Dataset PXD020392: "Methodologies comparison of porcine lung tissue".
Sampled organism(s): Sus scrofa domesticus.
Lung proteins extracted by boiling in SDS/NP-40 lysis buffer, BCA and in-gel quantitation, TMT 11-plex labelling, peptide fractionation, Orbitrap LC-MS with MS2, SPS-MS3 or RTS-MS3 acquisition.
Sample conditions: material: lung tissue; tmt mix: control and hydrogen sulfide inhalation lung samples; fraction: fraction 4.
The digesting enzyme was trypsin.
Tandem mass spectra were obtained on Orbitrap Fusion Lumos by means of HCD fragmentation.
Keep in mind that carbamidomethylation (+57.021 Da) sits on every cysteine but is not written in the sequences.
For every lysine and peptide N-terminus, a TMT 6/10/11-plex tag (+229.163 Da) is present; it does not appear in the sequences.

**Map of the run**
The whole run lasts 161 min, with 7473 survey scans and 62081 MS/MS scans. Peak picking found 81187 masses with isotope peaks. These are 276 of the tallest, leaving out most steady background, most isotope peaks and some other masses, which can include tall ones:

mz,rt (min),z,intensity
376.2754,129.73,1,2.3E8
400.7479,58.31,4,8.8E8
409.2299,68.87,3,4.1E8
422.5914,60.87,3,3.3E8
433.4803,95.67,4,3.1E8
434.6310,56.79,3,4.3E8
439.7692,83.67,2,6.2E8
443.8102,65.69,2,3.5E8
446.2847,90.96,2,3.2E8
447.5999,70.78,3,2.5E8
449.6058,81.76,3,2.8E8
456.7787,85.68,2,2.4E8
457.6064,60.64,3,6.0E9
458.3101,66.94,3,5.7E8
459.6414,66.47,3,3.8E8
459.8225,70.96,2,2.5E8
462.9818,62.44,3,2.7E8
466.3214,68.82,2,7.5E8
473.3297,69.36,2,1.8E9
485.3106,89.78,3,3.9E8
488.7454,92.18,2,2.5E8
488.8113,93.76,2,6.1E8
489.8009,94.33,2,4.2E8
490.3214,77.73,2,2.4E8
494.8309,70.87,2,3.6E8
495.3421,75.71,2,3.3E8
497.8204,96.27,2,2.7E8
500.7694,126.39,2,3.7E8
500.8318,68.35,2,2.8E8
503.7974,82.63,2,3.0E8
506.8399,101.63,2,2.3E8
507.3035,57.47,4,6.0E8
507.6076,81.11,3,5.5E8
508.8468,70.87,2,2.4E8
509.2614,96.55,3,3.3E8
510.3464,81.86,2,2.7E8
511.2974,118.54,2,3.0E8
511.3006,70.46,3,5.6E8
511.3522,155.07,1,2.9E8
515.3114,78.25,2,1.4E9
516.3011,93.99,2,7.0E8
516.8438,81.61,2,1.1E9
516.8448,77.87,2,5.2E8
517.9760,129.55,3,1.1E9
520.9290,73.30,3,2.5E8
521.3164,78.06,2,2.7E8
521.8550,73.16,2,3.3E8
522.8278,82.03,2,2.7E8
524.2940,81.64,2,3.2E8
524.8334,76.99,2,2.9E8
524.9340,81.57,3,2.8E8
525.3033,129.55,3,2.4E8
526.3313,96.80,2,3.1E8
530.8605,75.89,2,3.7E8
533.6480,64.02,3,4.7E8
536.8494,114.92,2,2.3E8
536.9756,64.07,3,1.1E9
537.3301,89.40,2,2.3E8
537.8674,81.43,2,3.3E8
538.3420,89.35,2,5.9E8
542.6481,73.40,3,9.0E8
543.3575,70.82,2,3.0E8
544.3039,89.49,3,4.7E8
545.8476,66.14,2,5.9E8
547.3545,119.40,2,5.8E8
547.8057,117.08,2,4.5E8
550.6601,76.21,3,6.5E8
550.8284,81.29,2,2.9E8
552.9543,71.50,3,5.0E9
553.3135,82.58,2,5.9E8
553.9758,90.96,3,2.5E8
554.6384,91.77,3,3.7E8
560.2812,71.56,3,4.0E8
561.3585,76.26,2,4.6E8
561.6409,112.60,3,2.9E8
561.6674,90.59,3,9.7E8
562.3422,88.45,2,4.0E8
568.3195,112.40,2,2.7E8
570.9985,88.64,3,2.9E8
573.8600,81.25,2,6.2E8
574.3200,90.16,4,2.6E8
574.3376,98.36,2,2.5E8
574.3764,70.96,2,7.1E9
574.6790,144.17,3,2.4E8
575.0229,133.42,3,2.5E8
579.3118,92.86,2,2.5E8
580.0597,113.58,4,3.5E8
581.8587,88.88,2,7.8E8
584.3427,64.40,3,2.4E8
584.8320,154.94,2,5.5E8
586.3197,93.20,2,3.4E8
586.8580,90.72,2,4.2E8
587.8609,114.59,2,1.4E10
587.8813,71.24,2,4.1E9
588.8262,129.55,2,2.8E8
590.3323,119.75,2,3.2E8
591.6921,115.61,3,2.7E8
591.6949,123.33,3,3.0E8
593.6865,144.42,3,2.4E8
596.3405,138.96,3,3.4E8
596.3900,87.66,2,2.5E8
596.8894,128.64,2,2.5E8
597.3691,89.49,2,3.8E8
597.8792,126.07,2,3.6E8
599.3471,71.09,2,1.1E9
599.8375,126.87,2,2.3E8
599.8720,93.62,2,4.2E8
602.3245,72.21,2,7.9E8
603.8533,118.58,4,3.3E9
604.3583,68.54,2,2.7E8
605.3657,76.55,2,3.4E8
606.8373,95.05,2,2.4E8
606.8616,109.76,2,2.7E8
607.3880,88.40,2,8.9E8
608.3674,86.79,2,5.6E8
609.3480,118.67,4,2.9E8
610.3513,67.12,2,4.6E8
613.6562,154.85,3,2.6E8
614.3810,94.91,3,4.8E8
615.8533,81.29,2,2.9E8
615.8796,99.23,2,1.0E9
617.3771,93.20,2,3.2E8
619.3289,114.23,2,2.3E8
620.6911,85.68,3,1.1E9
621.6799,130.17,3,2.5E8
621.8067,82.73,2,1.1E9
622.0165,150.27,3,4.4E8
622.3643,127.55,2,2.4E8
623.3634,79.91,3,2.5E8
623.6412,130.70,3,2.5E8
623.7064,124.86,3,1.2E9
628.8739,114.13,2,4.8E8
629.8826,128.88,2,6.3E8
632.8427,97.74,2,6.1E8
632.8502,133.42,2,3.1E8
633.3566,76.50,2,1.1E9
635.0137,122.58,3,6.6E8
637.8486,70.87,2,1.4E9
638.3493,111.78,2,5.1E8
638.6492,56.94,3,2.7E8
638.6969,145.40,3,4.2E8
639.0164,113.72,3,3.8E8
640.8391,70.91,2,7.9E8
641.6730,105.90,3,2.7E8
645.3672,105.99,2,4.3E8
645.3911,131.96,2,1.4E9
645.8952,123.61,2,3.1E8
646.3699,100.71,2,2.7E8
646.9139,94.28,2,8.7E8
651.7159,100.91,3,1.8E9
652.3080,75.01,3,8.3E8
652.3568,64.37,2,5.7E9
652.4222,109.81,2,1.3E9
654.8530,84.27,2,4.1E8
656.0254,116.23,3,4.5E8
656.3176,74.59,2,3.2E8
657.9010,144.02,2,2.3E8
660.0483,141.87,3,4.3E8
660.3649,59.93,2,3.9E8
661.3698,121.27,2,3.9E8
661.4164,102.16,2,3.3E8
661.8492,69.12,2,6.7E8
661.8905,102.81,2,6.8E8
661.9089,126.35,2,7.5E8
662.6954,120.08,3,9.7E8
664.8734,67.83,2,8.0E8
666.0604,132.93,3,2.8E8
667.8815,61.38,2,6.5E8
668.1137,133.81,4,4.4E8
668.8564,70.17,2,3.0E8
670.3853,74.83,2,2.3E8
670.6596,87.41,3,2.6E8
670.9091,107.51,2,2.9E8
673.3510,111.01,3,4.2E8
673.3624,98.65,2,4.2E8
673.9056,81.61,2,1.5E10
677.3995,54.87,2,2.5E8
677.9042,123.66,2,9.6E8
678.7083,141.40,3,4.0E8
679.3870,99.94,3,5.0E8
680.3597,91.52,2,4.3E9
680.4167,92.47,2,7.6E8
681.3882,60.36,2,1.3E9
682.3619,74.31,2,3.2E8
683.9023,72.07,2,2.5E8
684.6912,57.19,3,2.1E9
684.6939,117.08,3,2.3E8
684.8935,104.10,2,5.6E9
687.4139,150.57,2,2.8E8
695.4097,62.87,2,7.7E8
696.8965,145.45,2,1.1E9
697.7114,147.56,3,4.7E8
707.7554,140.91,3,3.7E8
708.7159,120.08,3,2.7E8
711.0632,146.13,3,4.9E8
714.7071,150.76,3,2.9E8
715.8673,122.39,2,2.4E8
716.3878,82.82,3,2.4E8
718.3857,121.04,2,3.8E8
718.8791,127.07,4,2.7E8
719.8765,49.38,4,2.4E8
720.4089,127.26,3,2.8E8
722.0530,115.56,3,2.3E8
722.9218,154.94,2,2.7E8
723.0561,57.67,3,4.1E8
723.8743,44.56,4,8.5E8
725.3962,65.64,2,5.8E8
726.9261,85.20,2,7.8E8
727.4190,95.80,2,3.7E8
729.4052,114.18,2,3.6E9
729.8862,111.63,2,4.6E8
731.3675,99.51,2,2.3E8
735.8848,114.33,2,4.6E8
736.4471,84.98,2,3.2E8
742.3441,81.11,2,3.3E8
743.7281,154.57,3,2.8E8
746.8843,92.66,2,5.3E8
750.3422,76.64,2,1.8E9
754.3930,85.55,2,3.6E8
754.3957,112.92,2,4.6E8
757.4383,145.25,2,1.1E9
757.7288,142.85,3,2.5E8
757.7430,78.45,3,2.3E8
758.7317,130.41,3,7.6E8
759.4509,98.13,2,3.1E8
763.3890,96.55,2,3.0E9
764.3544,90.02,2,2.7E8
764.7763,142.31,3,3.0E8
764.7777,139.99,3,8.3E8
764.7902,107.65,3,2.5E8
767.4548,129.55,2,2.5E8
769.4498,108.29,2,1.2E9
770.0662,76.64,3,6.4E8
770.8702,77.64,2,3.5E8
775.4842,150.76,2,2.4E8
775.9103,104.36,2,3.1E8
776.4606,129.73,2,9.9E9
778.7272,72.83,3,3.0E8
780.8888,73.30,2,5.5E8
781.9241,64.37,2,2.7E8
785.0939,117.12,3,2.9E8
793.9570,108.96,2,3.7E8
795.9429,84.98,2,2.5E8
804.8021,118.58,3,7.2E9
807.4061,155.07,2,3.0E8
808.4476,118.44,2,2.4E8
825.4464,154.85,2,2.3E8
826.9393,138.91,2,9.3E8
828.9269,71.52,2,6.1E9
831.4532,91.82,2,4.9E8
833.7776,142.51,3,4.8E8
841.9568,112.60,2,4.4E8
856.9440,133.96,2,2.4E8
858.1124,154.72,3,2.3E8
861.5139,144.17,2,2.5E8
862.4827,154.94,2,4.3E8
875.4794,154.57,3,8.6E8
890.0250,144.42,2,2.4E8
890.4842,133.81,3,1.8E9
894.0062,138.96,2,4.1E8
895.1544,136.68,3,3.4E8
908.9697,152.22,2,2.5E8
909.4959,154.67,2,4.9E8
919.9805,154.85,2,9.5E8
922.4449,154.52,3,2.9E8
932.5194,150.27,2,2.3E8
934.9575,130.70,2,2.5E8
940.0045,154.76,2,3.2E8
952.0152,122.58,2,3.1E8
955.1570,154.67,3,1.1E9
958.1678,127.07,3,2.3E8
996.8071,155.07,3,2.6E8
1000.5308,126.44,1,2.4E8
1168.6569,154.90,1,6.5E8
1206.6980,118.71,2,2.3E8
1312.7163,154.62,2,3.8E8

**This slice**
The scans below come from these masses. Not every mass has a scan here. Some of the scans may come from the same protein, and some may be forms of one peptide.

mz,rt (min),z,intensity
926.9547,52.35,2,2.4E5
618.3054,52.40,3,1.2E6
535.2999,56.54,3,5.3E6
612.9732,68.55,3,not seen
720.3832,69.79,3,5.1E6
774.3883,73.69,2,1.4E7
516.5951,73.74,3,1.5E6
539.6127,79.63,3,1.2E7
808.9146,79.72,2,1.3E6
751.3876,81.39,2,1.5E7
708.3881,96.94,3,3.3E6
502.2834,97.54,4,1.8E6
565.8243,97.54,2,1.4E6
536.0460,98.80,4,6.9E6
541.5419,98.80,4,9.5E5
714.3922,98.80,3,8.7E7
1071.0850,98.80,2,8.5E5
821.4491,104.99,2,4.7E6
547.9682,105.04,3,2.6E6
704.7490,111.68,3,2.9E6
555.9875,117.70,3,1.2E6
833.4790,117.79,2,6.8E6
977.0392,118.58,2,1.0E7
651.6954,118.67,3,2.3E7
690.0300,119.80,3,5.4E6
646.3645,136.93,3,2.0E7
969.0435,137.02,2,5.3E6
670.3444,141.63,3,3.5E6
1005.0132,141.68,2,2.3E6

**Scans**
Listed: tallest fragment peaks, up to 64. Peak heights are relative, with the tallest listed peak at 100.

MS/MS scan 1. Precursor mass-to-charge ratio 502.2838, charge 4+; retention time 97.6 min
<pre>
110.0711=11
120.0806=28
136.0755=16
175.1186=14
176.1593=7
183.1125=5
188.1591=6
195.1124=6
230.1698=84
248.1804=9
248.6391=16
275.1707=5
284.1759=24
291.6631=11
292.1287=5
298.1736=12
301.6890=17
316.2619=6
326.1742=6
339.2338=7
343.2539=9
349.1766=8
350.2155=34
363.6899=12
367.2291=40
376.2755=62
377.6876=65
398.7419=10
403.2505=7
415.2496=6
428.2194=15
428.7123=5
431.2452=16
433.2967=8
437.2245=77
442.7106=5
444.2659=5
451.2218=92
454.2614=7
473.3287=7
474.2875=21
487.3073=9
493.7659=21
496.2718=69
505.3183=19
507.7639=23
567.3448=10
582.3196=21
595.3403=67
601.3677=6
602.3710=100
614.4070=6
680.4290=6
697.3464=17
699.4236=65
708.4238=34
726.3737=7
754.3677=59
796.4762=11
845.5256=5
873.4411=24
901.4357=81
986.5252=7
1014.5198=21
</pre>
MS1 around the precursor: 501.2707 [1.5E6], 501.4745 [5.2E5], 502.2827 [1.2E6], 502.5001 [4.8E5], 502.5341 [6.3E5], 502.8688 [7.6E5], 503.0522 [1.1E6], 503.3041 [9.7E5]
Assignments:
110.0711	imm. H
120.0806	imm. F
195.1124	int PP
230.1698	tag ion
291.6631	b3++
301.6890	y3++
339.2338	a1
349.1766	b4++
350.2155	y4++
367.2291	b1
376.2755	y1
377.6876	b5++
398.7419	y5++
442.7106	b6-NH3++
451.2218	b6++
454.2614	b2
487.3073	y2-H2O
505.3183	y2
507.7639	b7++
582.3196	b3
602.3710	y3
697.3464	b4
699.4236	y4
726.3737	a5
754.3677	b5
796.4762	y5
873.4411	a6
901.4357	b6
986.5252	a7
1014.5198	b7
Top hit: HSQN(+0.98)GFIVPPPPEK
Confidence in the match: 0.99
From: Sorting nexin-1 (SNX1, A0A8D0WF32)

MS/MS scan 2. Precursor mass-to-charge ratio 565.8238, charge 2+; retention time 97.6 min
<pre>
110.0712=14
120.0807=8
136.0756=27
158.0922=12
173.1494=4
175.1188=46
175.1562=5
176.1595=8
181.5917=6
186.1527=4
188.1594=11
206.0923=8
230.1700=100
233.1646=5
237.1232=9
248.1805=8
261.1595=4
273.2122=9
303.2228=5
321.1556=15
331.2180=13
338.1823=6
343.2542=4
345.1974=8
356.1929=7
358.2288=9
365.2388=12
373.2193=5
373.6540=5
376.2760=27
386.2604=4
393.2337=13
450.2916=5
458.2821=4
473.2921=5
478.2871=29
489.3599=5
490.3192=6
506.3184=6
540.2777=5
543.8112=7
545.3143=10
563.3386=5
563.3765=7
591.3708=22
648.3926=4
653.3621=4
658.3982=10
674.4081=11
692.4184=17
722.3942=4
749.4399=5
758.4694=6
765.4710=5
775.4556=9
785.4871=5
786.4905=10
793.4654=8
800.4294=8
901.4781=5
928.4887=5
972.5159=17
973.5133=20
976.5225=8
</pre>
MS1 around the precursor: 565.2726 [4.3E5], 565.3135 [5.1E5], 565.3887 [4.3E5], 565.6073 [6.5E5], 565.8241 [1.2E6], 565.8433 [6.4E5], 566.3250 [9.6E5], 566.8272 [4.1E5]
Assignments:
120.0807	imm. F
136.0756	imm. Y
158.0922	y1-NH3
175.1188	y1
230.1700	tag ion
303.2228	a1
321.1556	y2-NH3
331.2180	b1
338.1823	y2
450.2916	a2
478.2871	b2
540.2777	y4
563.3765	a3
591.3708	b3
653.3621	y5
674.4081	b4-H2O
692.4184	b4
765.4710	a5
775.4556	b5-H2O
793.4654	b5
800.4294	y6
Top hit: TFLTTYR
Confidence in the match: 0.99
From: Son of sevenless-like 2 (SOS2, A0A0B8RS90)
Probable co-eluting peptide: DISLVPTR, charge 2, m/z 565.34; its peaks: y3 373.2193, b2 458.2821, b3 545.3143, b4 658.3982, y7 785.4871

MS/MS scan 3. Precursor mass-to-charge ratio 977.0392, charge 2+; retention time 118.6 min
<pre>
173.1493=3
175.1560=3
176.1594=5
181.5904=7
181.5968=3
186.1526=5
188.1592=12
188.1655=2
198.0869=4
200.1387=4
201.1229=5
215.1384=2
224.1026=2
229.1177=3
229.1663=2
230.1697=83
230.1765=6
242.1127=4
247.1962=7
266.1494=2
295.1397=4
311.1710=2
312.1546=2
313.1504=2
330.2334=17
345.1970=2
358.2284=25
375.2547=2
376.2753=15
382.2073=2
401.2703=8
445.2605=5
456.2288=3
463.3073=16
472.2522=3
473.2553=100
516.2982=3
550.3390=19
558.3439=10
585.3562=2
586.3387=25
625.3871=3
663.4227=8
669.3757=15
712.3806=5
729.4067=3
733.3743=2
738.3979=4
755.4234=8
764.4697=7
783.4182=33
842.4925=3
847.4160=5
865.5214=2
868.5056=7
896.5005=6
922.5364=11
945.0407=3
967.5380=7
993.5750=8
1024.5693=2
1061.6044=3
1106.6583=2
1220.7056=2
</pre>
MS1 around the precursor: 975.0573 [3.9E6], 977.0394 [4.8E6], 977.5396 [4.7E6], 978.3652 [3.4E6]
Assignments:
201.1229	int LS
215.1384	int TL
229.1177	int DL
230.1697	tag ion
330.2334	a1
358.2284	b1
376.2753	y1
445.2605	a2
456.2288	b2-NH3
463.3073	y2
473.2553	b2
550.3390	y3
558.3439	a3
586.3387	b3
663.4227	y4
669.3757	b4-CH4SO
733.3743	b4
764.4697	y5
783.4182	b5-CH4SO
847.4160	b5
865.5214	y6
896.5005	b6-CH4SO
922.5364	y7
945.0407	prec-CH4SO++
967.5380	b7-CH4SO
993.5750	y8
1106.6583	y9
1220.7056	y10
Top hit: QDLM(+15.99)NIAGTTLSSK
Confidence in the match: 0.99
From: T-complex protein 1 subunit beta (CCT2, A0A8D1SFY2)

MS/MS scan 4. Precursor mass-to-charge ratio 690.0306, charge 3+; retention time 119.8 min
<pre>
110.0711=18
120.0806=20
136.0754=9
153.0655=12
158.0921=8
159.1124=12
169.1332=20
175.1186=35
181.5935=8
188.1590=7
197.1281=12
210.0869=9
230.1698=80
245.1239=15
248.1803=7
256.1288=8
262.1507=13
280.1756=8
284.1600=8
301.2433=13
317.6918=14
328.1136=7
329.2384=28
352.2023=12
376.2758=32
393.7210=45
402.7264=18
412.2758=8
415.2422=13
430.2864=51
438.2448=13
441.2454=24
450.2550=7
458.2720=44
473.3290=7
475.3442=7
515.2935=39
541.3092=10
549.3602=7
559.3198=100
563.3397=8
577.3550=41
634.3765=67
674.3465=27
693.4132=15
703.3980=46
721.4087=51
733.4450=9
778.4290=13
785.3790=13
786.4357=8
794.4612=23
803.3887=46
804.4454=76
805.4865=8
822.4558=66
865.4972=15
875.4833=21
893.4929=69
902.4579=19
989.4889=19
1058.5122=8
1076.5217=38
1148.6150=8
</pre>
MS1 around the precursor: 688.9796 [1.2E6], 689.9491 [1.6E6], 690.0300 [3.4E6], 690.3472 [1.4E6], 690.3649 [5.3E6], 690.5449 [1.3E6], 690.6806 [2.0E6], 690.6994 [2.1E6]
Assignments:
120.0806	imm. F
158.0921	y1-NH3
169.1332	int PV-CO
175.1186	y1
197.1281	int PV
230.1698	tag ion
245.1239	y2-NH3
262.1507	y2
284.1600	int PVS
301.2433	a1
329.2384	b1
412.2758	b2-H2O
430.2864	b2
441.2454	y4-NH3
458.2720	y4
541.3092	y5-H2O
549.3602	a3
559.3198	y5
577.3550	b3
634.3765	b4
674.3465	y6
693.4132	a5
703.3980	b5-H2O
721.4087	b5
785.3790	y7-H2O
794.4612	a6
803.3887	y7
804.4454	b6-H2O
822.4558	b6
865.4972	a7
875.4833	b7-H2O
893.4929	b7
902.4579	y8
989.4889	y9
1058.5122	y10-H2O
1076.5217	y10
1148.6150	b10-H2O
Top hit: VTFGSTAVSSVEDTPVSR
Confidence in the match: 0.99
From: Golgi associated, gamma adaptin ear containing, ARF binding protein 2 (A0A8D1L969)

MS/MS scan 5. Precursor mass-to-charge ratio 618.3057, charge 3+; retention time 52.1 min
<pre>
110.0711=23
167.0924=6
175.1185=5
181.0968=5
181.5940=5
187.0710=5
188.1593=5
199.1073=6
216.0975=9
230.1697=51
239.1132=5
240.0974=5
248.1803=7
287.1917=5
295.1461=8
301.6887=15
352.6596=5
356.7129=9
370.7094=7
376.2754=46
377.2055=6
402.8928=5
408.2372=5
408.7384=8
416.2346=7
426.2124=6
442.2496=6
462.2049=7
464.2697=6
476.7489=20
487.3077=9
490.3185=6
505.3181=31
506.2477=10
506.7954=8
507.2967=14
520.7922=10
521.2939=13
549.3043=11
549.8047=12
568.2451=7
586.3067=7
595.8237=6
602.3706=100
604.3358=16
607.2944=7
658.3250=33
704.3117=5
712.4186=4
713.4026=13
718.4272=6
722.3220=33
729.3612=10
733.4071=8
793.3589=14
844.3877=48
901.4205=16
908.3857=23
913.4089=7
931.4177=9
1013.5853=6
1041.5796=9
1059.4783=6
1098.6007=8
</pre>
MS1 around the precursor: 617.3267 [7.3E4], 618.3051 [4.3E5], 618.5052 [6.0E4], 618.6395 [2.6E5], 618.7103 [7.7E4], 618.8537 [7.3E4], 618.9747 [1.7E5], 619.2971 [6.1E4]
Assignments:
230.1697	tag ion
301.6887	y3++
356.7129	y4-H2O++
376.2754	y1
377.2055	b1
442.2496	b2-CH4SO
487.3077	y2-H2O
505.3181	y2
506.2477	b2
602.3706	y3
607.2944	b3
658.3250	b4-CH4SO
704.3117	b4-H2O
712.4186	y4-H2O
713.4026	y4-NH3
722.3220	b4
729.3612	b5-CH4SO
793.3589	b5
844.3877	b6-CH4SO
908.3857	b6
931.4177	b7-CH4SO
1059.4783	b8-CH4SO
Top hit: M(+15.99)ETDADSQQPEK
Confidence in the match: 0.99
From: SWI/SNF related BAF chromatin remodeling complex subunit C1 (A0A8D1QRA3)

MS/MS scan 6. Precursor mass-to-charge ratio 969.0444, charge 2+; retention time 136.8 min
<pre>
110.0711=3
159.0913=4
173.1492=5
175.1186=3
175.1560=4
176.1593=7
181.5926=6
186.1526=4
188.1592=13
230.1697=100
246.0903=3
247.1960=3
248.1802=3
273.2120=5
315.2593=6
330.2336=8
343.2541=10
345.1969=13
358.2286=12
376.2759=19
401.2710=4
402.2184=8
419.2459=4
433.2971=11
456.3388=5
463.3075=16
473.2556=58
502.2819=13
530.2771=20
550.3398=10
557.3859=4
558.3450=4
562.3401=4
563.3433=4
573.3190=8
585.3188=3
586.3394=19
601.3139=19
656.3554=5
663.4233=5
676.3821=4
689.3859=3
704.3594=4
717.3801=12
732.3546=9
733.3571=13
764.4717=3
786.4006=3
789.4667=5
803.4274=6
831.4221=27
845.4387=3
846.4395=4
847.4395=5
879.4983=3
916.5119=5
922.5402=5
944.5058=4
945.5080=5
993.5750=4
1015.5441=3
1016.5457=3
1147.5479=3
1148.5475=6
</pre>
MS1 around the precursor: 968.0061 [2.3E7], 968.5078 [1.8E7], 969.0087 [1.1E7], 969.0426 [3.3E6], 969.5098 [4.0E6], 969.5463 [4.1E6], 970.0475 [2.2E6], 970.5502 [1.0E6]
Against scan 3, the neutral mass is about 15.99 Da lighter. The peaks in common include that scan's b3, y1, y2, y3, y4, y5, y7 and y8. Moved by the same mass: scan 3's b4 to 717.3801, b5 to 831.4221.
Assignments:
230.1697	tag ion
330.2336	a1
358.2286	b1
376.2759	y1
463.3075	y2
473.2556	b2
550.3398	y3
558.3450	a3
586.3394	b3
663.4233	y4
676.3821	y11++
689.3859	a4
717.3801	b4
764.4717	y5
803.4274	a5
831.4221	b5
916.5119	a6
922.5402	y7
944.5058	b6
945.5080	b6 13C
993.5750	y8
1015.5441	b7
1016.5457	b7 13C
Top hit: QDLMNIAGTTLSSK
Confidence in the match: 0.99
From: T-complex protein 1 subunit beta (CCT2, A0A8D1SFY2)
Probable co-eluting peptide: DGQAMLWDLNEGK, charge 2, m/z 968.01; its peaks: b2 402.2184, y2 433.2971, b3 530.2771, y3 562.3401, b4 601.3139, b5 732.3546, y5 789.4667, b6 845.4387

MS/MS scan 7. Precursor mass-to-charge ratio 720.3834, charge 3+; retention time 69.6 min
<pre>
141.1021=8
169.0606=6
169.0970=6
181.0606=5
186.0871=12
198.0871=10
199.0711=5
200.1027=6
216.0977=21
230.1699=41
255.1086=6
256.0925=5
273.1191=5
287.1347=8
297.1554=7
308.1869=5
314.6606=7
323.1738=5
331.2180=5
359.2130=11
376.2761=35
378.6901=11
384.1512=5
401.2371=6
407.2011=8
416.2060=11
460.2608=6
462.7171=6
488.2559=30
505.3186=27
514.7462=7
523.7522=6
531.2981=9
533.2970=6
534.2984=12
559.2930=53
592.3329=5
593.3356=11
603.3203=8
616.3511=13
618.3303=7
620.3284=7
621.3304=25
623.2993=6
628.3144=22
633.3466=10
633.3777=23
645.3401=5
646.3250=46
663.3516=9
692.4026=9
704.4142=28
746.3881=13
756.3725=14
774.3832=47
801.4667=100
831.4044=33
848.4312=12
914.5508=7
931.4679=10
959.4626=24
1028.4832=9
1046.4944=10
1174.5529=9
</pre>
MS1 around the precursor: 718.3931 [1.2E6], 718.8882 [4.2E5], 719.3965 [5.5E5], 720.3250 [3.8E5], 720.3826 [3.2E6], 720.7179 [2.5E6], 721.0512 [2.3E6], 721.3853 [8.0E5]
Assignments:
141.1021	int PA-CO
169.0970	int PA
186.0871	int QG
198.0871	int SQ-H2O
200.1027	int QA
216.0977	int SQ
230.1699	tag ion
255.1086	int SQG-H2O
273.1191	int SQG
287.1347	int ASQ
297.1554	int PAQ
308.1869	y3-H2O++
331.2180	a1
359.2130	b1
376.2761	y1
401.2371	y5++
460.2608	a2
488.2559	b2
505.3186	y2
531.2981	a3
559.2930	b3
592.3329	y9-NH3++
616.3511	y3-NH3
618.3303	a4
628.3144	b4-H2O
633.3777	y3
646.3250	b4
704.4142	y4
746.3881	a5
756.3725	b5-H2O
774.3832	b5
801.4667	y5
831.4044	b6
914.5508	y6
931.4679	a7
959.4626	b7
1028.4832	b8-H2O
1046.4944	b8
1174.5529	b9
Top hit: EEASQGQSQALPAQEK
Confidence in the match: 0.99
From: Apolipoprotein A-IV (APOA4, O46409)

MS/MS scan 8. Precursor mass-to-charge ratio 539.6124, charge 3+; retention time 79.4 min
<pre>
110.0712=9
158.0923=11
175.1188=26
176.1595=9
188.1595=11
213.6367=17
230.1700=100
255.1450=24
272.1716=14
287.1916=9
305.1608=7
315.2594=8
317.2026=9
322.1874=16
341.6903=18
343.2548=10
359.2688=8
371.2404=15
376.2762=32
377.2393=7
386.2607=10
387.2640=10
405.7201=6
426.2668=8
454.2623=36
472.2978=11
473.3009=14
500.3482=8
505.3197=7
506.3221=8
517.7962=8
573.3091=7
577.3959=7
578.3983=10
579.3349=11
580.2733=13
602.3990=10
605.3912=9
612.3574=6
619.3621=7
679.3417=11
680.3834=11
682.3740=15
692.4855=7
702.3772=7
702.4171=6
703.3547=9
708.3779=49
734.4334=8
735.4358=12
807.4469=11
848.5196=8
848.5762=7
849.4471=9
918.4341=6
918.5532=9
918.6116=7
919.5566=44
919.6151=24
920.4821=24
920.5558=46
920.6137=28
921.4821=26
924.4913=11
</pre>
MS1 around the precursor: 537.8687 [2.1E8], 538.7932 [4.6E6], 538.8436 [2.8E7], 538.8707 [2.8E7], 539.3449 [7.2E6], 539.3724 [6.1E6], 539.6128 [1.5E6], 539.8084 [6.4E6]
Assignments:
110.0712	imm. H
158.0923	y1-NH3
175.1188	y1
230.1700	tag ion
305.1608	y2-NH3
317.2026	b1
322.1874	y2
341.6903	b4++
405.7201	b5++
426.2668	a2
454.2623	b2
580.2733	y4
679.3417	y5
682.3740	b4
918.4341	y7-NH3
920.4821	b6-H2O
921.4821	b6-H2O 13C
Top hit: SHLDQQVEEFR
Confidence in the match: 0.99
From: Apolipoprotein A-IV (APOA4, O46409)

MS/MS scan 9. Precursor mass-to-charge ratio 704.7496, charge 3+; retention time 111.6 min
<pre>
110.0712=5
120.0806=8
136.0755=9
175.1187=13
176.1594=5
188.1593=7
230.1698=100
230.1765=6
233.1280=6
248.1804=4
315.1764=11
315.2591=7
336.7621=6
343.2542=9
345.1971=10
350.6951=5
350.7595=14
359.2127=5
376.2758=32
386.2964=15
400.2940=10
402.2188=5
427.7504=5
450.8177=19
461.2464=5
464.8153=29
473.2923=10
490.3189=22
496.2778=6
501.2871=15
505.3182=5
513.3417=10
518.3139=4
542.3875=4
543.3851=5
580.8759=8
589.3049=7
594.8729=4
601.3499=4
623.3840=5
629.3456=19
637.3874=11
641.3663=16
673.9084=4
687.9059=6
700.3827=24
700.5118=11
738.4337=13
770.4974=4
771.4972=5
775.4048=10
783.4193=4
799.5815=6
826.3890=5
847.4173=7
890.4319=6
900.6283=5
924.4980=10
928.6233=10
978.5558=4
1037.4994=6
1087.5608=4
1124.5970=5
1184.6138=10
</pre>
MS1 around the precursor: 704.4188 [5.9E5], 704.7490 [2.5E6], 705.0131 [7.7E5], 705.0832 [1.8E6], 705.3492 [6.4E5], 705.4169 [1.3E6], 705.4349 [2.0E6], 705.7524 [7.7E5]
Assignments:
120.0806	imm. F
136.0755	imm. Y
230.1698	tag ion
315.2591	a1
343.2542	b1
350.7595	b2++
376.2758	y1
400.2940	b3++
464.8153	b4++
473.2923	y2-NH3
490.3189	y2
513.3417	b5++
594.8729	b6++
623.3840	b7++
637.3874	y3
687.9059	b8++
700.5118	b2
738.4337	y4
799.5815	b3
900.6283	a4
924.4980	y6
928.6233	b4
1087.5608	y7
1184.6138	y8
Top hit: LKVEPYGETFNK
Confidence in the match: 0.99
From: Apolipoprotein A-IV (APOA4, O46409)

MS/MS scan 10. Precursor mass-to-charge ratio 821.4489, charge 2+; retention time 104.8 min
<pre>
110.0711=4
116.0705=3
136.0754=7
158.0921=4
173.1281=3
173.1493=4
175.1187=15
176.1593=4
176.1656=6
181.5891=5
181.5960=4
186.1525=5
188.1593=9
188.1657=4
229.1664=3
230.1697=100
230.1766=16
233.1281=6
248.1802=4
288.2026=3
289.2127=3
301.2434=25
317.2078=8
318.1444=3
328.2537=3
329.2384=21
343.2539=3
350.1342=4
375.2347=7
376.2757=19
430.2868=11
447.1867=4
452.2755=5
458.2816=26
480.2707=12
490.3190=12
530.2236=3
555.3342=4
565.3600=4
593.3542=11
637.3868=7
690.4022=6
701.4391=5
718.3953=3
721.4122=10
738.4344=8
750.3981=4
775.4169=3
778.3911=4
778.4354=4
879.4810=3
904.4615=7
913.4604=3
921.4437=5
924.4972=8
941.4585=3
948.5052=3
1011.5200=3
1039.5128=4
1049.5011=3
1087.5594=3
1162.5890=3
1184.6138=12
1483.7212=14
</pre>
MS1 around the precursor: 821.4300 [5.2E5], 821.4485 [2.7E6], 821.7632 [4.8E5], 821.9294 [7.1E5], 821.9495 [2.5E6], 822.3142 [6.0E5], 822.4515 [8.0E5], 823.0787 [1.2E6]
Against scan 9, this peptide measures about 470.34 Da lighter. The peaks in common include that scan's y1, y2, y3, y4, y6, y7 and y8. Moved by the same mass: that scan's b3 to 329.2384 (b1 here), b4 to 458.2816 (b2 here).
Assignments:
136.0754	imm. Y
230.1697	tag ion
301.2434	a1
318.1444	int PYG
329.2384	b1
350.1342	int YGE
376.2757	y1
430.2868	a2
447.1867	int EPYG
458.2816	b2
490.3190	y2
555.3342	b3
637.3868	y3
690.4022	a4
718.3953	b4
721.4122	y4-NH3
738.4344	y4
775.4169	b5
904.4615	b6
924.4972	y6
1087.5594	y7
1184.6138	y8
Top hit: VEPYGETFNK
Confidence in the match: 0.99
From: Apolipoprotein A-IV (APOA4, O46409)
Probable co-eluting peptide: SYLQGTCVESLR, charge 2, m/z 821.43; its peaks: y1 175.1187, y2 288.2026, y3 375.2347, b6 879.4810, y8 921.4437, b7 1039.5128, y9 1049.5011, y10 1162.5890

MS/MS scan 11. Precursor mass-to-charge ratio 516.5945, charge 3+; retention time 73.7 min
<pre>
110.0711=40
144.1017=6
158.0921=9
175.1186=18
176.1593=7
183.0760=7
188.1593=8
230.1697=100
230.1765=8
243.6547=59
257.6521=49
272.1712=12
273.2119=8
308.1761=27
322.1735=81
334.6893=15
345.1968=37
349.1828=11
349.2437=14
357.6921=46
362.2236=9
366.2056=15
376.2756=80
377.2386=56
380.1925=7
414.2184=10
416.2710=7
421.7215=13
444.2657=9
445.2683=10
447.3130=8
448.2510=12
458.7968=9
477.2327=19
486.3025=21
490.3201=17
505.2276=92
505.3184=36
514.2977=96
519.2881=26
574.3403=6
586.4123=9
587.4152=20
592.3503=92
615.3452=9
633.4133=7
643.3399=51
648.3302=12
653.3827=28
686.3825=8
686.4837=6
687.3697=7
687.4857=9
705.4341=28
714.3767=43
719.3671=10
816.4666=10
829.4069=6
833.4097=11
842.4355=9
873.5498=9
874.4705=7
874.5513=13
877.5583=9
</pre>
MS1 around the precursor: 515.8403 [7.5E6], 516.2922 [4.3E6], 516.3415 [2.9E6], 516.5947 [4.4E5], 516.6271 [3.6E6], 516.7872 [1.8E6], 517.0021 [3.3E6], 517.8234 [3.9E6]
Assignments:
158.0921	y1-NH3
175.1186	y1
230.1697	tag ion
345.1968	b1
349.1828	y3
448.2510	y4
477.2327	a2
505.2276	b2
519.2881	y5
648.3302	y6
719.3671	y7
829.4069	b5
833.4097	y8
Top hit: DCPLNAEAVSSR
Confidence in the match: 0.99
From: Adaptor related protein complex 1 subunit beta 1 (AP1B1, A0A4X1VDS8)

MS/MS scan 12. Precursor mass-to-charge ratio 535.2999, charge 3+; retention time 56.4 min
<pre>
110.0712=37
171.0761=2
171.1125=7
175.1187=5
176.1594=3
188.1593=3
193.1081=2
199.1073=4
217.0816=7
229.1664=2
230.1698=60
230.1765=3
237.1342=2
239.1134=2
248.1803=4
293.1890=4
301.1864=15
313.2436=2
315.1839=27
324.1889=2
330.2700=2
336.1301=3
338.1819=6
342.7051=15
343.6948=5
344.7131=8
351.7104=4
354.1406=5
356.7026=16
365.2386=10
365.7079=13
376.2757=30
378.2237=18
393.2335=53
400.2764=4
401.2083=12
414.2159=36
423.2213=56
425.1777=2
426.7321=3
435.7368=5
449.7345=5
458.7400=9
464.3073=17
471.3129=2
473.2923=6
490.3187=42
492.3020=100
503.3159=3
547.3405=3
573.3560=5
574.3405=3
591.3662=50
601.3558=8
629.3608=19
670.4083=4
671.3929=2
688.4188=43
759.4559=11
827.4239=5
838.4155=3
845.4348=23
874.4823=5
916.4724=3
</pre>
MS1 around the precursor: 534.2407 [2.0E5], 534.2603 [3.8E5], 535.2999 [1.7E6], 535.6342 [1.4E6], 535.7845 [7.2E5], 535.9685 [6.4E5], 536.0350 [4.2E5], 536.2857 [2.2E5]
Assignments:
110.0712	imm. H
171.1125	int PT-CO
199.1073	int PT
217.0816	int TD
230.1698	tag ion
237.1342	int VH
239.1134	int HT
315.1839	b3++
336.1301	int HTD-H2O
338.1819	int VHT
344.7131	y4++
354.1406	int HTD
356.7026	b4-H2O++
365.2386	a1
365.7079	b4++
376.2757	y1
393.2335	b1
414.2159	b5-H2O++
423.2213	b5++
425.1777	int HTDA
449.7345	b6-H2O++
458.7400	b6++
464.3073	a2
473.2923	y2-NH3
490.3187	y2
492.3020	b2
573.3560	y3-H2O
574.3405	y3-NH3
591.3662	y3
629.3608	b3
670.4083	y4-H2O
671.3929	y4-NH3
688.4188	y4
759.4559	y5
827.4239	b5-H2O
845.4348	b5
874.4823	y6
916.4724	b6
Top hit: YVHTDAPTNK
Confidence in the match: 0.99
From: SWI/SNF related BAF chromatin remodeling complex subunit C1 (A0A8D1QRA3)

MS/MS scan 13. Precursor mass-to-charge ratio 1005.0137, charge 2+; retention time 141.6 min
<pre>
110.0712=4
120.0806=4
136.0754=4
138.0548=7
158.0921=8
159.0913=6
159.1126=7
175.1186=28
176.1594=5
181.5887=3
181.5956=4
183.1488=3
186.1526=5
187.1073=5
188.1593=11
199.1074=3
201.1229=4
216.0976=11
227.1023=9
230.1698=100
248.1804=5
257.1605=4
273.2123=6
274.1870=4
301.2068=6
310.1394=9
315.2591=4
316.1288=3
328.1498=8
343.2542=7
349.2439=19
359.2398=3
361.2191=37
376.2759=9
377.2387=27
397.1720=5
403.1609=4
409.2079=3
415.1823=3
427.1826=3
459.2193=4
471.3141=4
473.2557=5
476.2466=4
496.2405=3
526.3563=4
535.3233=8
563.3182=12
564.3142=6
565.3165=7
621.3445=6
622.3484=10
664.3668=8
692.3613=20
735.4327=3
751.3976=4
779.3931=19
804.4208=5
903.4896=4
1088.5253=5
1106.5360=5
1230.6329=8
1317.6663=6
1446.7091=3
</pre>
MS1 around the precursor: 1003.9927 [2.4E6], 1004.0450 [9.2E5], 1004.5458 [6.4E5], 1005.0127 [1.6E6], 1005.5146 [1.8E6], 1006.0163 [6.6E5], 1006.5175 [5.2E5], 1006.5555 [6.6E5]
Assignments:
120.0806	imm. F
158.0921	y1-NH3
159.0913	imm. W
159.1126	int VS-CO
175.1186	y1
187.1073	int VS
199.1074	int PE-CO
201.1229	int TV
216.0976	int SQ
227.1023	int PE
230.1698	tag ion
257.1605	y2-NH3
274.1870	y2
310.1394	int PET-H2O
316.1288	int WE
328.1498	int PET
349.2439	a1
361.2191	y3
377.2387	b1
403.1609	int WES
415.1823	int SPET
459.2193	y4-NH3
476.2466	y4
535.3233	a2
563.3182	b2
664.3668	a3
692.3613	b3
751.3976	a4
779.3931	b4
804.4208	y7
903.4896	y8
1088.5253	b7-H2O
1106.5360	b7
1230.6329	y11
1317.6663	y12
1446.7091	y13
Top hit: FWESPETVSQLDSVR
Confidence in the match: 0.99
From: SWI/SNF related BAF chromatin remodeling complex subunit C1 (A0A8D1QRA3)

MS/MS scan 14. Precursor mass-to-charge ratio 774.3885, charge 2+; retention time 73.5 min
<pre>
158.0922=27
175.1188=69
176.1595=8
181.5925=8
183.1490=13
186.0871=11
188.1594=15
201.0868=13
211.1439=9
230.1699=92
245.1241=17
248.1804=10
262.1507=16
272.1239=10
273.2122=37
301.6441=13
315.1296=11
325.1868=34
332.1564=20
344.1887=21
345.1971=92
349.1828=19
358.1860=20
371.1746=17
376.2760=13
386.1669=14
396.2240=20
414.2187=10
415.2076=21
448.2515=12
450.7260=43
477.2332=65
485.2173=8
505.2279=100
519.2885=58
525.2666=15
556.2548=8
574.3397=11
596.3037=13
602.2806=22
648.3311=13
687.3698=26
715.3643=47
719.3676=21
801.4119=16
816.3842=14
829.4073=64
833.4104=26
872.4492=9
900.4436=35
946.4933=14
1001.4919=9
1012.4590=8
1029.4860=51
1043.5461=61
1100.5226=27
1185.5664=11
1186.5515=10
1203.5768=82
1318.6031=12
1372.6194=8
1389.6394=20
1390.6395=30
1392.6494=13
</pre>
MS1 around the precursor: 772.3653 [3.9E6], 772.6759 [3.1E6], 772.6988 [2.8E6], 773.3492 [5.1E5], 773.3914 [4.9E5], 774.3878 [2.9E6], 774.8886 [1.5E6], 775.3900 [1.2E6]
The same neutral mass as scan 11, at another charge and at about the same time. Recurring here: that scan's b5, y1, y3, y4, y5, y6, y7 and y8.
Assignments:
158.0922	y1-NH3
175.1188	y1
183.1490	int PL-CO
186.0871	int NA
201.0868	int AE
211.1439	int PL
230.1699	tag ion
245.1241	y2-NH3
262.1507	y2
272.1239	int AEA
315.1296	int NAE
325.1868	int PLN
332.1564	y3-NH3
345.1971	b1
349.1828	y3
371.1746	int CPL
386.1669	int NAEA
396.2240	int PLNA
448.2515	y4
477.2332	a2
485.2173	int CPLN
505.2279	b2
519.2885	y5
525.2666	int PLNAE
596.3037	int PLNAEA
602.2806	b3
648.3311	y6
687.3698	a4
715.3643	b4
719.3676	y7
801.4119	a5
816.3842	y8-NH3
829.4073	b5
833.4104	y8
872.4492	a6
900.4436	b6
946.4933	y9
1001.4919	a7
1012.4590	b7-NH3
1029.4860	b7
1043.5461	y10
1100.5226	b8
1185.5664	y11-H2O
1186.5515	y11-NH3
1203.5768	y11
Top hit: DCPLNAEAVSSR
Confidence in the match: 0.99
From: Adaptor related protein complex 1 subunit beta 1 (AP1B1, A0A4X1VDS8)

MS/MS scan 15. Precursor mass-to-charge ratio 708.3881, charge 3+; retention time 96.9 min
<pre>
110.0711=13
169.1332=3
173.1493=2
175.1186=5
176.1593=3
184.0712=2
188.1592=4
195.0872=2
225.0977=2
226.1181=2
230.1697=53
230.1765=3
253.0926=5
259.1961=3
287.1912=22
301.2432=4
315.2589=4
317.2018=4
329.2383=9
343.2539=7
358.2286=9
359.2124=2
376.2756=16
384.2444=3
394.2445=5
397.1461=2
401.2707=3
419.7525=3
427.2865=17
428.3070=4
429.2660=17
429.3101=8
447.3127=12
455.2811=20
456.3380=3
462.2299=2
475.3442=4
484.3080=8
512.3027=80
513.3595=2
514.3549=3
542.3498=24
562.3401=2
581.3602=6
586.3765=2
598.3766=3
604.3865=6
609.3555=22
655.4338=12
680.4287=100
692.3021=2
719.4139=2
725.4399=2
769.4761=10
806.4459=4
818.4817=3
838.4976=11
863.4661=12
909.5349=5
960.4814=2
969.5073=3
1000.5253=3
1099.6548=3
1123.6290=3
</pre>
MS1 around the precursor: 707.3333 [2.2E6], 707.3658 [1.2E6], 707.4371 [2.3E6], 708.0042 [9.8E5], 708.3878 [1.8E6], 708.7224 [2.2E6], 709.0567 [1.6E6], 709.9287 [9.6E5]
Assignments:
110.0711	imm. H
230.1697	tag ion
358.2286	b1
376.2756	y1
397.1461	int DHGS
401.2707	a2
429.2660	b2
475.3442	y2
514.3549	a3
542.3498	b3
586.3765	y3-H2O
604.3865	y3
655.4338	b4
719.4139	y4
769.4761	b5
806.4459	y5
838.4976	b6
863.4661	y6
909.5349	b7
1000.5253	y7
1123.6290	b9
Top hit: QALLNS(-18.01)AVDHGSDEVK
Confidence in the match: 0.85
From: T-complex protein 1 subunit beta (CCT2, A0A8D1SFY2)

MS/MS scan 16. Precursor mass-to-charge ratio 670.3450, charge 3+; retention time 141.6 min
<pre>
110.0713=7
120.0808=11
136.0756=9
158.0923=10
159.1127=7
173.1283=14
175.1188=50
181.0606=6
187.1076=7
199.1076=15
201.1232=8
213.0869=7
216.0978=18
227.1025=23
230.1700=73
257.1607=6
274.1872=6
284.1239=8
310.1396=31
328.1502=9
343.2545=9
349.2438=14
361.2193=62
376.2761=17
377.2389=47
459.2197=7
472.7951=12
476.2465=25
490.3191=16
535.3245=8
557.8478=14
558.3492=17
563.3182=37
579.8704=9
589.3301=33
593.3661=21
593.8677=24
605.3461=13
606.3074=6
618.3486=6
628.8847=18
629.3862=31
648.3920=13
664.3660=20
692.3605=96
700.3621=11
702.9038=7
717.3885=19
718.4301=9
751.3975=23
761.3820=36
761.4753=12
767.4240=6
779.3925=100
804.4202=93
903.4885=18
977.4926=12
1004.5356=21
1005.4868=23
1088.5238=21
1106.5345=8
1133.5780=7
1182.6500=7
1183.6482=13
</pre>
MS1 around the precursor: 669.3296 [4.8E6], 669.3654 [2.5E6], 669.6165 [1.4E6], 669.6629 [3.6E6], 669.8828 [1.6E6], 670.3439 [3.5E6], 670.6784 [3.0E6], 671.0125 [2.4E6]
The same neutral mass as scan 13, in a different charge state and at about the same time. Recurring here: that scan's b4, b7, y1, y2, y3, y4, y7 and y8.
Assignments:
120.0808	imm. F
158.0923	y1-NH3
159.1127	int VS-CO
173.1283	int TV-CO
175.1188	y1
187.1076	int VS
199.1076	int PE-CO
201.1232	int TV
216.0978	int SQ
227.1025	int PE
230.1700	tag ion
257.1607	y2-NH3
274.1872	y2
310.1396	int PET-H2O
328.1502	int PET
349.2438	a1
361.2193	y3
377.2389	b1
459.2197	y4-NH3
476.2465	y4
535.3245	a2
563.3182	b2
589.3301	y5
664.3660	a3
692.3605	b3
700.3621	y6-NH3
717.3885	y6
751.3975	a4
761.3820	b4-H2O
779.3925	b4
804.4202	y7
903.4885	y8
977.4926	a6
1004.5356	y9
1005.4868	b6
1088.5238	b7-H2O
1106.5345	b7
1133.5780	y10
Top hit: FWESPETVSQLDSVR
Confidence in the match: 0.99
From: SWI/SNF related BAF chromatin remodeling complex subunit C1 (A0A8D1QRA3)

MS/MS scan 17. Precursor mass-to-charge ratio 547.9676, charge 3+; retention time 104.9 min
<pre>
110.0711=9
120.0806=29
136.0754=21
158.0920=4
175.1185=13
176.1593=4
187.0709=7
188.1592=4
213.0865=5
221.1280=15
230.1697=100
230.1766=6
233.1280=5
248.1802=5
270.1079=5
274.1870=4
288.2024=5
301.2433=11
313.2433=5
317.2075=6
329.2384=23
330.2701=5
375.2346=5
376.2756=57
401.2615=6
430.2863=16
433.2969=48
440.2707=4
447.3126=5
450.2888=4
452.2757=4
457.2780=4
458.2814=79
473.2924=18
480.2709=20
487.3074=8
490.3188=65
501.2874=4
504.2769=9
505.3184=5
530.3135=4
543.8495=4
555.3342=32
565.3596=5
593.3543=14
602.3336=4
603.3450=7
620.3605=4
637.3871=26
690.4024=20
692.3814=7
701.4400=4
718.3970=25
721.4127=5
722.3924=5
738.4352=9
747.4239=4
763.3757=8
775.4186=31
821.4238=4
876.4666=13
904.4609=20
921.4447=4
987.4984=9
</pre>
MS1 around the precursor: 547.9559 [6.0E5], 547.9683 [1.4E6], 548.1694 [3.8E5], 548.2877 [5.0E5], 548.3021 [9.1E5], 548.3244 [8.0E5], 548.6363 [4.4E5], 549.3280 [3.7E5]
Same neutral mass as scan 10, in a different charge state and at about the same time. Shared peaks include that scan's b3, b4, b5, b6, y1, y2, y3 and y4.
Assignments:
120.0806	imm. F
136.0754	imm. Y
187.0709	int GE
230.1697	tag ion
301.2433	a1
329.2384	b1
376.2756	y1
430.2863	a2
440.2707	b2-H2O
458.2814	b2
473.2924	y2-NH3
490.3188	y2
555.3342	b3
620.3605	y3-NH3
637.3871	y3
690.4024	a4
718.3970	b4
721.4127	y4-NH3
738.4352	y4
747.4239	a5
775.4186	b5
876.4666	a6
904.4609	b6
987.4984	b7-H2O
Top hit: VEPYGETFNK
Confidence in the match: 0.99
From: Apolipoprotein A-IV (APOA4, O46409)

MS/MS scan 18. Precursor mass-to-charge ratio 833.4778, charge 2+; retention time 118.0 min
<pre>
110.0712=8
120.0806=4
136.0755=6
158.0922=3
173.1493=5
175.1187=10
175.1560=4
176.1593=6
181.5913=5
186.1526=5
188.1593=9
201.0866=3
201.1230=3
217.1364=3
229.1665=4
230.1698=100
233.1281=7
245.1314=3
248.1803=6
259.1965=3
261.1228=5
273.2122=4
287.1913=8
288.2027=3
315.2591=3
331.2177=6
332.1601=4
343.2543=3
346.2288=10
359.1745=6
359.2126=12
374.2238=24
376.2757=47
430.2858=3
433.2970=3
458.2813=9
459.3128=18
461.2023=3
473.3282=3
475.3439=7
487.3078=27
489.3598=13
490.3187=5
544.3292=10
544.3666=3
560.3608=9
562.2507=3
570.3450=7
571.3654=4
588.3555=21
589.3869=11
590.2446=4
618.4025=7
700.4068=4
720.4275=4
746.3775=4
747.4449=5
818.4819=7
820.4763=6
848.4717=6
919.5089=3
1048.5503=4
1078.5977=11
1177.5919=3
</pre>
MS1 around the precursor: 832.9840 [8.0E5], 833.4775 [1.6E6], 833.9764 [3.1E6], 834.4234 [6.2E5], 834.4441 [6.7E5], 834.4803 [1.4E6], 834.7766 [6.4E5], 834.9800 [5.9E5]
Assignments:
136.0755	imm. Y
201.0866	int AE
201.1230	int SL
230.1698	tag ion
233.1281	int PY-CO
259.1965	a1
261.1228	int PY
287.1913	b1
332.1601	int PYA
346.2288	a2
374.2238	b2
376.2757	y1
459.3128	a3
461.2023	int PYAE
487.3078	b3
489.3598	y2
560.3608	a4
570.3450	b4-H2O
588.3555	b4
590.2446	int PYAEE
618.4025	y3
747.4449	y4
818.4819	y5
820.4763	a6
848.4717	b6
919.5089	b7
1048.5503	b8
1078.5977	y7
1177.5919	b9
Top hit: GSLTPYAEELK
Confidence in the match: 0.99
From: Apolipoprotein A-IV (APOA4, O46409)
Probable co-eluting peptide: EVLEYNVVGGK, charge 2, m/z 832.98; its peaks: y2 433.2970, b2 458.2813, y3 490.3187, b3 571.3654, y4 589.3869, b4 700.4068

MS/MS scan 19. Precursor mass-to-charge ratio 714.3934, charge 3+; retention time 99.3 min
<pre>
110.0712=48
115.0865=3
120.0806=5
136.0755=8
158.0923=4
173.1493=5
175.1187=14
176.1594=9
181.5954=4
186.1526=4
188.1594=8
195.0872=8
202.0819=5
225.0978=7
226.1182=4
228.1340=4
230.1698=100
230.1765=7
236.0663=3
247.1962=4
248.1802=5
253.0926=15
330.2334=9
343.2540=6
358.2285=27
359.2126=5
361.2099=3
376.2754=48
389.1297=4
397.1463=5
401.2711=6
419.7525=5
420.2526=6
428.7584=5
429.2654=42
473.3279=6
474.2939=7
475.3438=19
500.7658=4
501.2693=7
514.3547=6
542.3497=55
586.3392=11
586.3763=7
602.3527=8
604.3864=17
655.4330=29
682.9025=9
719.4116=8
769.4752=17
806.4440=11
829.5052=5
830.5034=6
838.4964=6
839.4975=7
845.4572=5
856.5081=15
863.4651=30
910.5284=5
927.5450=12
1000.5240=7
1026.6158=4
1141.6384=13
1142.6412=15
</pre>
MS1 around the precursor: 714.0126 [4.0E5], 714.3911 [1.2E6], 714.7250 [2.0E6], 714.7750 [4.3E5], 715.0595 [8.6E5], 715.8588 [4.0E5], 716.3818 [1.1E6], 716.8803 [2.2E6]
Relative to scan 15, this peptide measures about 18.02 Da heavier. Shared peaks include that scan's b5, y1, y2, y3, y4, y5, y6 and y7. Moved by the same mass: scan 15's b6 to 856.5081, b7 to 927.5450, b9 to 1141.6384.
Assignments:
110.0712	imm. H
195.0872	int HG
202.0819	int NS
225.0978	int DH-CO
228.1340	int LN
230.1698	tag ion
253.0926	int DH
330.2334	a1
358.2285	b1
376.2754	y1
389.1297	int GSDE
397.1463	int DHGS
401.2711	a2
429.2654	b2
475.3438	y2
500.7658	y7++
514.3547	a3
542.3497	b3
586.3763	y3-H2O
604.3864	y3
655.4330	b4
719.4116	y4
769.4752	b5
806.4440	y5
838.4964	b6-H2O
845.4572	y6-H2O
856.5081	b6
863.4651	y6
927.5450	b7
1000.5240	y7
1026.6158	b8
1141.6384	b9
1142.6412	b9 13C
Top hit: QALLNSAVDHGSDEVK
Confidence in the match: 0.99
From: T-complex protein 1 subunit beta (CCT2, A0A8D1SFY2)

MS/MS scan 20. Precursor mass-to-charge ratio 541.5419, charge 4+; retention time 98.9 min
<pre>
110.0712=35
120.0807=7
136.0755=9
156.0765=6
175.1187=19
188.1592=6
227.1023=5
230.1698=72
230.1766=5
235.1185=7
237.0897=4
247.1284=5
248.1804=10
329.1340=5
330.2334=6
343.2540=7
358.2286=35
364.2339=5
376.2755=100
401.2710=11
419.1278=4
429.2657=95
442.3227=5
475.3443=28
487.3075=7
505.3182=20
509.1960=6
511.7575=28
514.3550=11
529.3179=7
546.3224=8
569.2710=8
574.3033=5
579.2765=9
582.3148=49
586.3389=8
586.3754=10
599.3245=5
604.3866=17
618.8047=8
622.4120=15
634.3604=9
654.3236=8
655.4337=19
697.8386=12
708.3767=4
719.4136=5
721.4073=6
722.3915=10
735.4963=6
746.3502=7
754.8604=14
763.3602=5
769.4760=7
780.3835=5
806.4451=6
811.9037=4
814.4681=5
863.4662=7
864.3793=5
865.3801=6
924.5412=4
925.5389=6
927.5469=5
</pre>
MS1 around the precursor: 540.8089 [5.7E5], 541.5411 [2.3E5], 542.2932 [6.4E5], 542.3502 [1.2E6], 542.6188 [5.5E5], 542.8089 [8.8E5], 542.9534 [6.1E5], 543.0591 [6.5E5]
Compared with scan 19, this peptide measures about 21.98 Da heavier. The peaks in common include that scan's b5, b7, y1, y2, y3, y4, y5 and y6.
Assignments:
110.0712	imm. H
230.1698	tag ion
330.2334	a1
358.2286	b1
376.2755	y1
401.2710	a2
419.1278	int D(+21.98)HGS
429.2657	b2
475.3443	y2
514.3550	a3
569.2710	y8++
586.3754	y3-H2O
604.3866	y3
618.8047	y9++
654.3236	y10++
655.4337	b4
697.8386	y11++
719.4136	y4
746.3502	y12-NH3++
754.8604	y12++
769.4760	b5
780.3835	b13++
806.4451	y5
863.4662	y6
927.5469	b7
Top hit: QALLNSAVDHGSDEVK + a sodium ion in place of a proton (+21.982 Da) (site open)
Confidence in the match: 0.90
From: T-complex protein 1 subunit beta (CCT2, A0A8D1SFY2)

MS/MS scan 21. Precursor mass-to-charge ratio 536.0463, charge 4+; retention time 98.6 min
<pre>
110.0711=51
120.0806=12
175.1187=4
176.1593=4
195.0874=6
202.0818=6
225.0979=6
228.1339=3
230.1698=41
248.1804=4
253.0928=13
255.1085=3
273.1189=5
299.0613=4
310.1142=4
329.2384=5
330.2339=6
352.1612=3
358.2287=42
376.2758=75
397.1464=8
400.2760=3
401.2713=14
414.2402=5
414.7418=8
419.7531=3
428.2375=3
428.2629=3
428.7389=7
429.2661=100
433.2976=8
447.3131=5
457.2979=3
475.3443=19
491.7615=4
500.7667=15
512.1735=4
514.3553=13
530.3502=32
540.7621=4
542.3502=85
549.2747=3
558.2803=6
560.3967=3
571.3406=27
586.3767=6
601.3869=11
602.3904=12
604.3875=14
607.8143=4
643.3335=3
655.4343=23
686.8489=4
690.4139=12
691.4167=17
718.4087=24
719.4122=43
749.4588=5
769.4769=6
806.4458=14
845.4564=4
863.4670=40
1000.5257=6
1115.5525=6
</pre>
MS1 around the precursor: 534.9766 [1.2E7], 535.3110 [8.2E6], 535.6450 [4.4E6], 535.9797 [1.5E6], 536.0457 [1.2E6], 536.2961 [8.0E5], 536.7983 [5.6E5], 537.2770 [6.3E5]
Same neutral mass as scan 19, in a different charge state. The peaks in common include that scan's y1, y2, y3, y4, y5, y6, y7 and y7++.
Assignments:
110.0711	imm. H
195.0874	int HG
202.0818	int NS
225.0979	int DH-CO
228.1339	int LN
230.1698	tag ion
253.0928	int DH
255.1085	int NSA-H2O
273.1189	int NSA
310.1142	int DHG
330.2339	a1
352.1612	int VDH
358.2287	b1
376.2758	y1
397.1464	int DHGS
401.2713	a2
429.2661	b2
475.3443	y2
491.7615	y7-H2O++
500.7667	y7++
514.3553	a3
542.3502	b3
549.2747	y8-H2O++
558.2803	y8++
586.3767	y3-H2O
604.3875	y3
607.8143	y9++
643.3335	y10++
655.4343	b4
686.8489	y11++
719.4122	y4
769.4769	b5
806.4458	y5
845.4564	y6-H2O
863.4670	y6
1000.5257	y7
1115.5525	y8
Top hit: QALLNSAVDHGSDEVK
Confidence in the match: 0.99
From: T-complex protein 1 subunit beta (CCT2, A0A8D1SFY2)
Probable co-eluting peptide: VAGNFHFAPGK, charge 3, m/z 534.98; its peaks: b2 400.2760, y2 433.2976, b3 457.2979, y3 530.3502, b4 571.3406, y4 601.3869, b5 718.4087

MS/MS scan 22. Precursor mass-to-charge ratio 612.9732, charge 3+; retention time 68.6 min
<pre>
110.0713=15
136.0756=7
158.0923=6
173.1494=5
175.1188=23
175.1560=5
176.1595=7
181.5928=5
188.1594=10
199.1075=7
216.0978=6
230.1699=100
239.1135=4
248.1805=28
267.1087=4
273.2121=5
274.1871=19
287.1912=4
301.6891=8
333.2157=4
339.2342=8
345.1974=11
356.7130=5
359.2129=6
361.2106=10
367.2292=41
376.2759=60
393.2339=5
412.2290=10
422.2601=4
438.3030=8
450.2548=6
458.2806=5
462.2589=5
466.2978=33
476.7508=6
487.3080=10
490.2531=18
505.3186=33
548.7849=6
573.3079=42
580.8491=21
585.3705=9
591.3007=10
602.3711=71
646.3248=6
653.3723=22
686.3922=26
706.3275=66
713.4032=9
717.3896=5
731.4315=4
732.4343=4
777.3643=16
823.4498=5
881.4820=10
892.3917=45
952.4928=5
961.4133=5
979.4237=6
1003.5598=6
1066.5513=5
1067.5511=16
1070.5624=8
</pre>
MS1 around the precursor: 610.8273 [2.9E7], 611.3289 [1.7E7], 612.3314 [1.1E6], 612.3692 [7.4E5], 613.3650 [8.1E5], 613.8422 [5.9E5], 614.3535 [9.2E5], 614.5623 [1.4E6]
Against scan 5, this peptide measures about 16.00 Da lighter. The peaks in common include scan 5's y1, y2, y3 and y3++. Moved by the same mass: scan 5's b1 to 361.2106, b2 to 490.2531, b3 to 591.3007, b4 to 706.3275, b5 to 777.3643.
Assignments:
230.1699	tag ion
301.6891	y3++
333.2157	a1
356.7130	y4-H2O++
361.2106	b1
376.2759	y1
462.2589	a2
487.3080	y2-H2O
490.2531	b2
505.3186	y2
591.3007	b3
602.3711	y3
706.3275	b4
713.4032	y4-NH3
777.3643	b5
892.3917	b6
961.4133	b7-H2O
979.4237	b7
Top hit: METDADSQQPEK
Confidence in the match: 0.99
From: SWI/SNF related BAF chromatin remodeling complex subunit C1 (A0A8D1QRA3)
Probable co-eluting peptide: DIDIHEVR, charge 2, m/z 613.34; its peaks: y1 175.1188, y2 274.1871, b2 458.2806, b3 573.3079, y5 653.3723, b4 686.3922, b5 823.4498, y7 881.4820, b6 952.4928

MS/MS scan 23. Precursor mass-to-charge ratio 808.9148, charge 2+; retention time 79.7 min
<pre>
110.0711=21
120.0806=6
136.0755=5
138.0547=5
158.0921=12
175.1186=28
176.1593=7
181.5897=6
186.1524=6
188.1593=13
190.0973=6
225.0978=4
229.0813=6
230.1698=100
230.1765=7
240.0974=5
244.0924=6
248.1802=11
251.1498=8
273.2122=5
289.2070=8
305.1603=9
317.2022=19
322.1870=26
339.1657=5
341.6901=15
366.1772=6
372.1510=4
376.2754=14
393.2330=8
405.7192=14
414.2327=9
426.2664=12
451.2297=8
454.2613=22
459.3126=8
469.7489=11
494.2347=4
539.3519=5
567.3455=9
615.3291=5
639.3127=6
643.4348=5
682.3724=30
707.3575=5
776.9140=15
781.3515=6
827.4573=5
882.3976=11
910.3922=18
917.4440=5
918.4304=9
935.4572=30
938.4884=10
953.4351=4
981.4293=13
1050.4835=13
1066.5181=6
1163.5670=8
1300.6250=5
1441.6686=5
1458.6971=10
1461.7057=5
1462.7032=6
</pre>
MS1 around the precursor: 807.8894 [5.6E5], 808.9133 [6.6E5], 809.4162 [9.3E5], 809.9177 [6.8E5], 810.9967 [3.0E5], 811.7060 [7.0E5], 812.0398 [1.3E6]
Same neutral mass as scan 8, in a different charge state and at about the same time. Recurring here: scan 8's b1, b2, b4, b5++, y1 and y2.
Assignments:
110.0711	imm. H
120.0806	imm. F
158.0921	y1-NH3
175.1186	y1
230.1698	tag ion
244.0924	int DQ
251.1498	int HL
289.2070	a1
305.1603	y2-NH3
317.2022	b1
322.1870	y2
366.1772	int HLD
372.1510	int DQQ
405.7192	b5++
426.2664	a2
451.2297	y3
454.2613	b2
469.7489	b6++
494.2347	int HLDQ
539.3519	a3
567.3455	b3
639.3127	b9-H2O++
682.3724	b4
917.4440	y7-H2O
918.4304	y7-NH3
935.4572	y7
938.4884	b6
1050.4835	y8
1163.5670	y9
1300.6250	y10
Top hit: SHLDQQVEEFR
Confidence in the match: 0.99
From: Apolipoprotein A-IV (APOA4, O46409)

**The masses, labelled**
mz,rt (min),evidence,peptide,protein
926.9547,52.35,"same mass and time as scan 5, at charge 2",M(+15.99)ETDADSQQPEK,SWI/SNF related BAF chromatin remodeling complex subunit C1 (A0A8D1QRA3)
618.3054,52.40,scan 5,M(+15.99)ETDADSQQPEK,SWI/SNF related BAF chromatin remodeling complex subunit C1 (A0A8D1QRA3)
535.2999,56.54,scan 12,YVHTDAPTNK,SWI/SNF related BAF chromatin remodeling complex subunit C1 (A0A8D1QRA3)
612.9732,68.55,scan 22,METDADSQQPEK,SWI/SNF related BAF chromatin remodeling complex subunit C1 (A0A8D1QRA3)
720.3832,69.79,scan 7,EEASQGQSQALPAQEK,APOA4
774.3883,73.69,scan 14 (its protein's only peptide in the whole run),DCPLNAEAVSSR,AP1B1 (rests on one peptide)
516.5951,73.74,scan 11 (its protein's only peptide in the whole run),DCPLNAEAVSSR,AP1B1 (rests on one peptide)
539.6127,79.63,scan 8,SHLDQQVEEFR,APOA4
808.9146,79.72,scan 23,SHLDQQVEEFR,APOA4
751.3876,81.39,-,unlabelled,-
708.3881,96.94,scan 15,QALLNS(-18.01)AVDHGSDEVK,CCT2
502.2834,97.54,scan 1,HSQN(+0.98)GFIVPPPPEK,SNX1
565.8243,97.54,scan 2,TFLTTYR,SOS2
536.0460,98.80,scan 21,QALLNSAVDHGSDEVK,CCT2
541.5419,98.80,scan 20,"QALLNSAVDHGSDEVK and a sodium ion in place of a proton (+21.982 Da), position not fixed by the fragments",CCT2
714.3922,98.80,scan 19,QALLNSAVDHGSDEVK,CCT2
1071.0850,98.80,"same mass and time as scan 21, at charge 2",QALLNSAVDHGSDEVK,CCT2
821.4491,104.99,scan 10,VEPYGETFNK,APOA4
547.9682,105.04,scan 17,VEPYGETFNK,APOA4
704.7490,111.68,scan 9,LKVEPYGETFNK,APOA4
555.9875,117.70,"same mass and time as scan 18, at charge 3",GSLTPYAEELK,APOA4
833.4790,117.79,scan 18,GSLTPYAEELK,APOA4
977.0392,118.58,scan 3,QDLM(+15.99)NIAGTTLSSK,CCT2
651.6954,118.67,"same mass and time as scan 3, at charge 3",QDLM(+15.99)NIAGTTLSSK,CCT2
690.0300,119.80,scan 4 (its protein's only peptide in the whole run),VTFGSTAVSSVEDTPVSR,"Golgi associated, gamma adaptin ear containing, ARF binding protein 2 (A0A8D1L969) (rests on one peptide)"
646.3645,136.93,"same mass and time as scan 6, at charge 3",QDLMNIAGTTLSSK,CCT2
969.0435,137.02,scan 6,QDLMNIAGTTLSSK,CCT2
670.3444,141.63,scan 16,FWESPETVSQLDSVR,SWI/SNF related BAF chromatin remodeling complex subunit C1 (A0A8D1QRA3)
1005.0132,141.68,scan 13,FWESPETVSQLDSVR,SWI/SNF related BAF chromatin remodeling complex subunit C1 (A0A8D1QRA3)

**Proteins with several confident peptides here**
- Scans 3, 6, 15, 19, 20 and 21: 2 peptides of T-complex protein 1 subunit beta (CCT2, A0A8D1SFY2). These scans cover residues 148-163 and 166-179 of its 544 residues.
- Scans 5, 12, 13, 16 and 22: 3 peptides of SWI/SNF related BAF chromatin remodeling complex subunit C1 (A0A8D1QRA3). These scans cover residues 133-147, 157-166 and 872-883 of its 1201 residues.
- Scans 7, 8, 9, 10, 17, 18 and 23: 5 peptides of Apolipoprotein A-IV (APOA4, O46409). These scans cover residues 199-209, 294-316 and 360-375 of its 382 residues.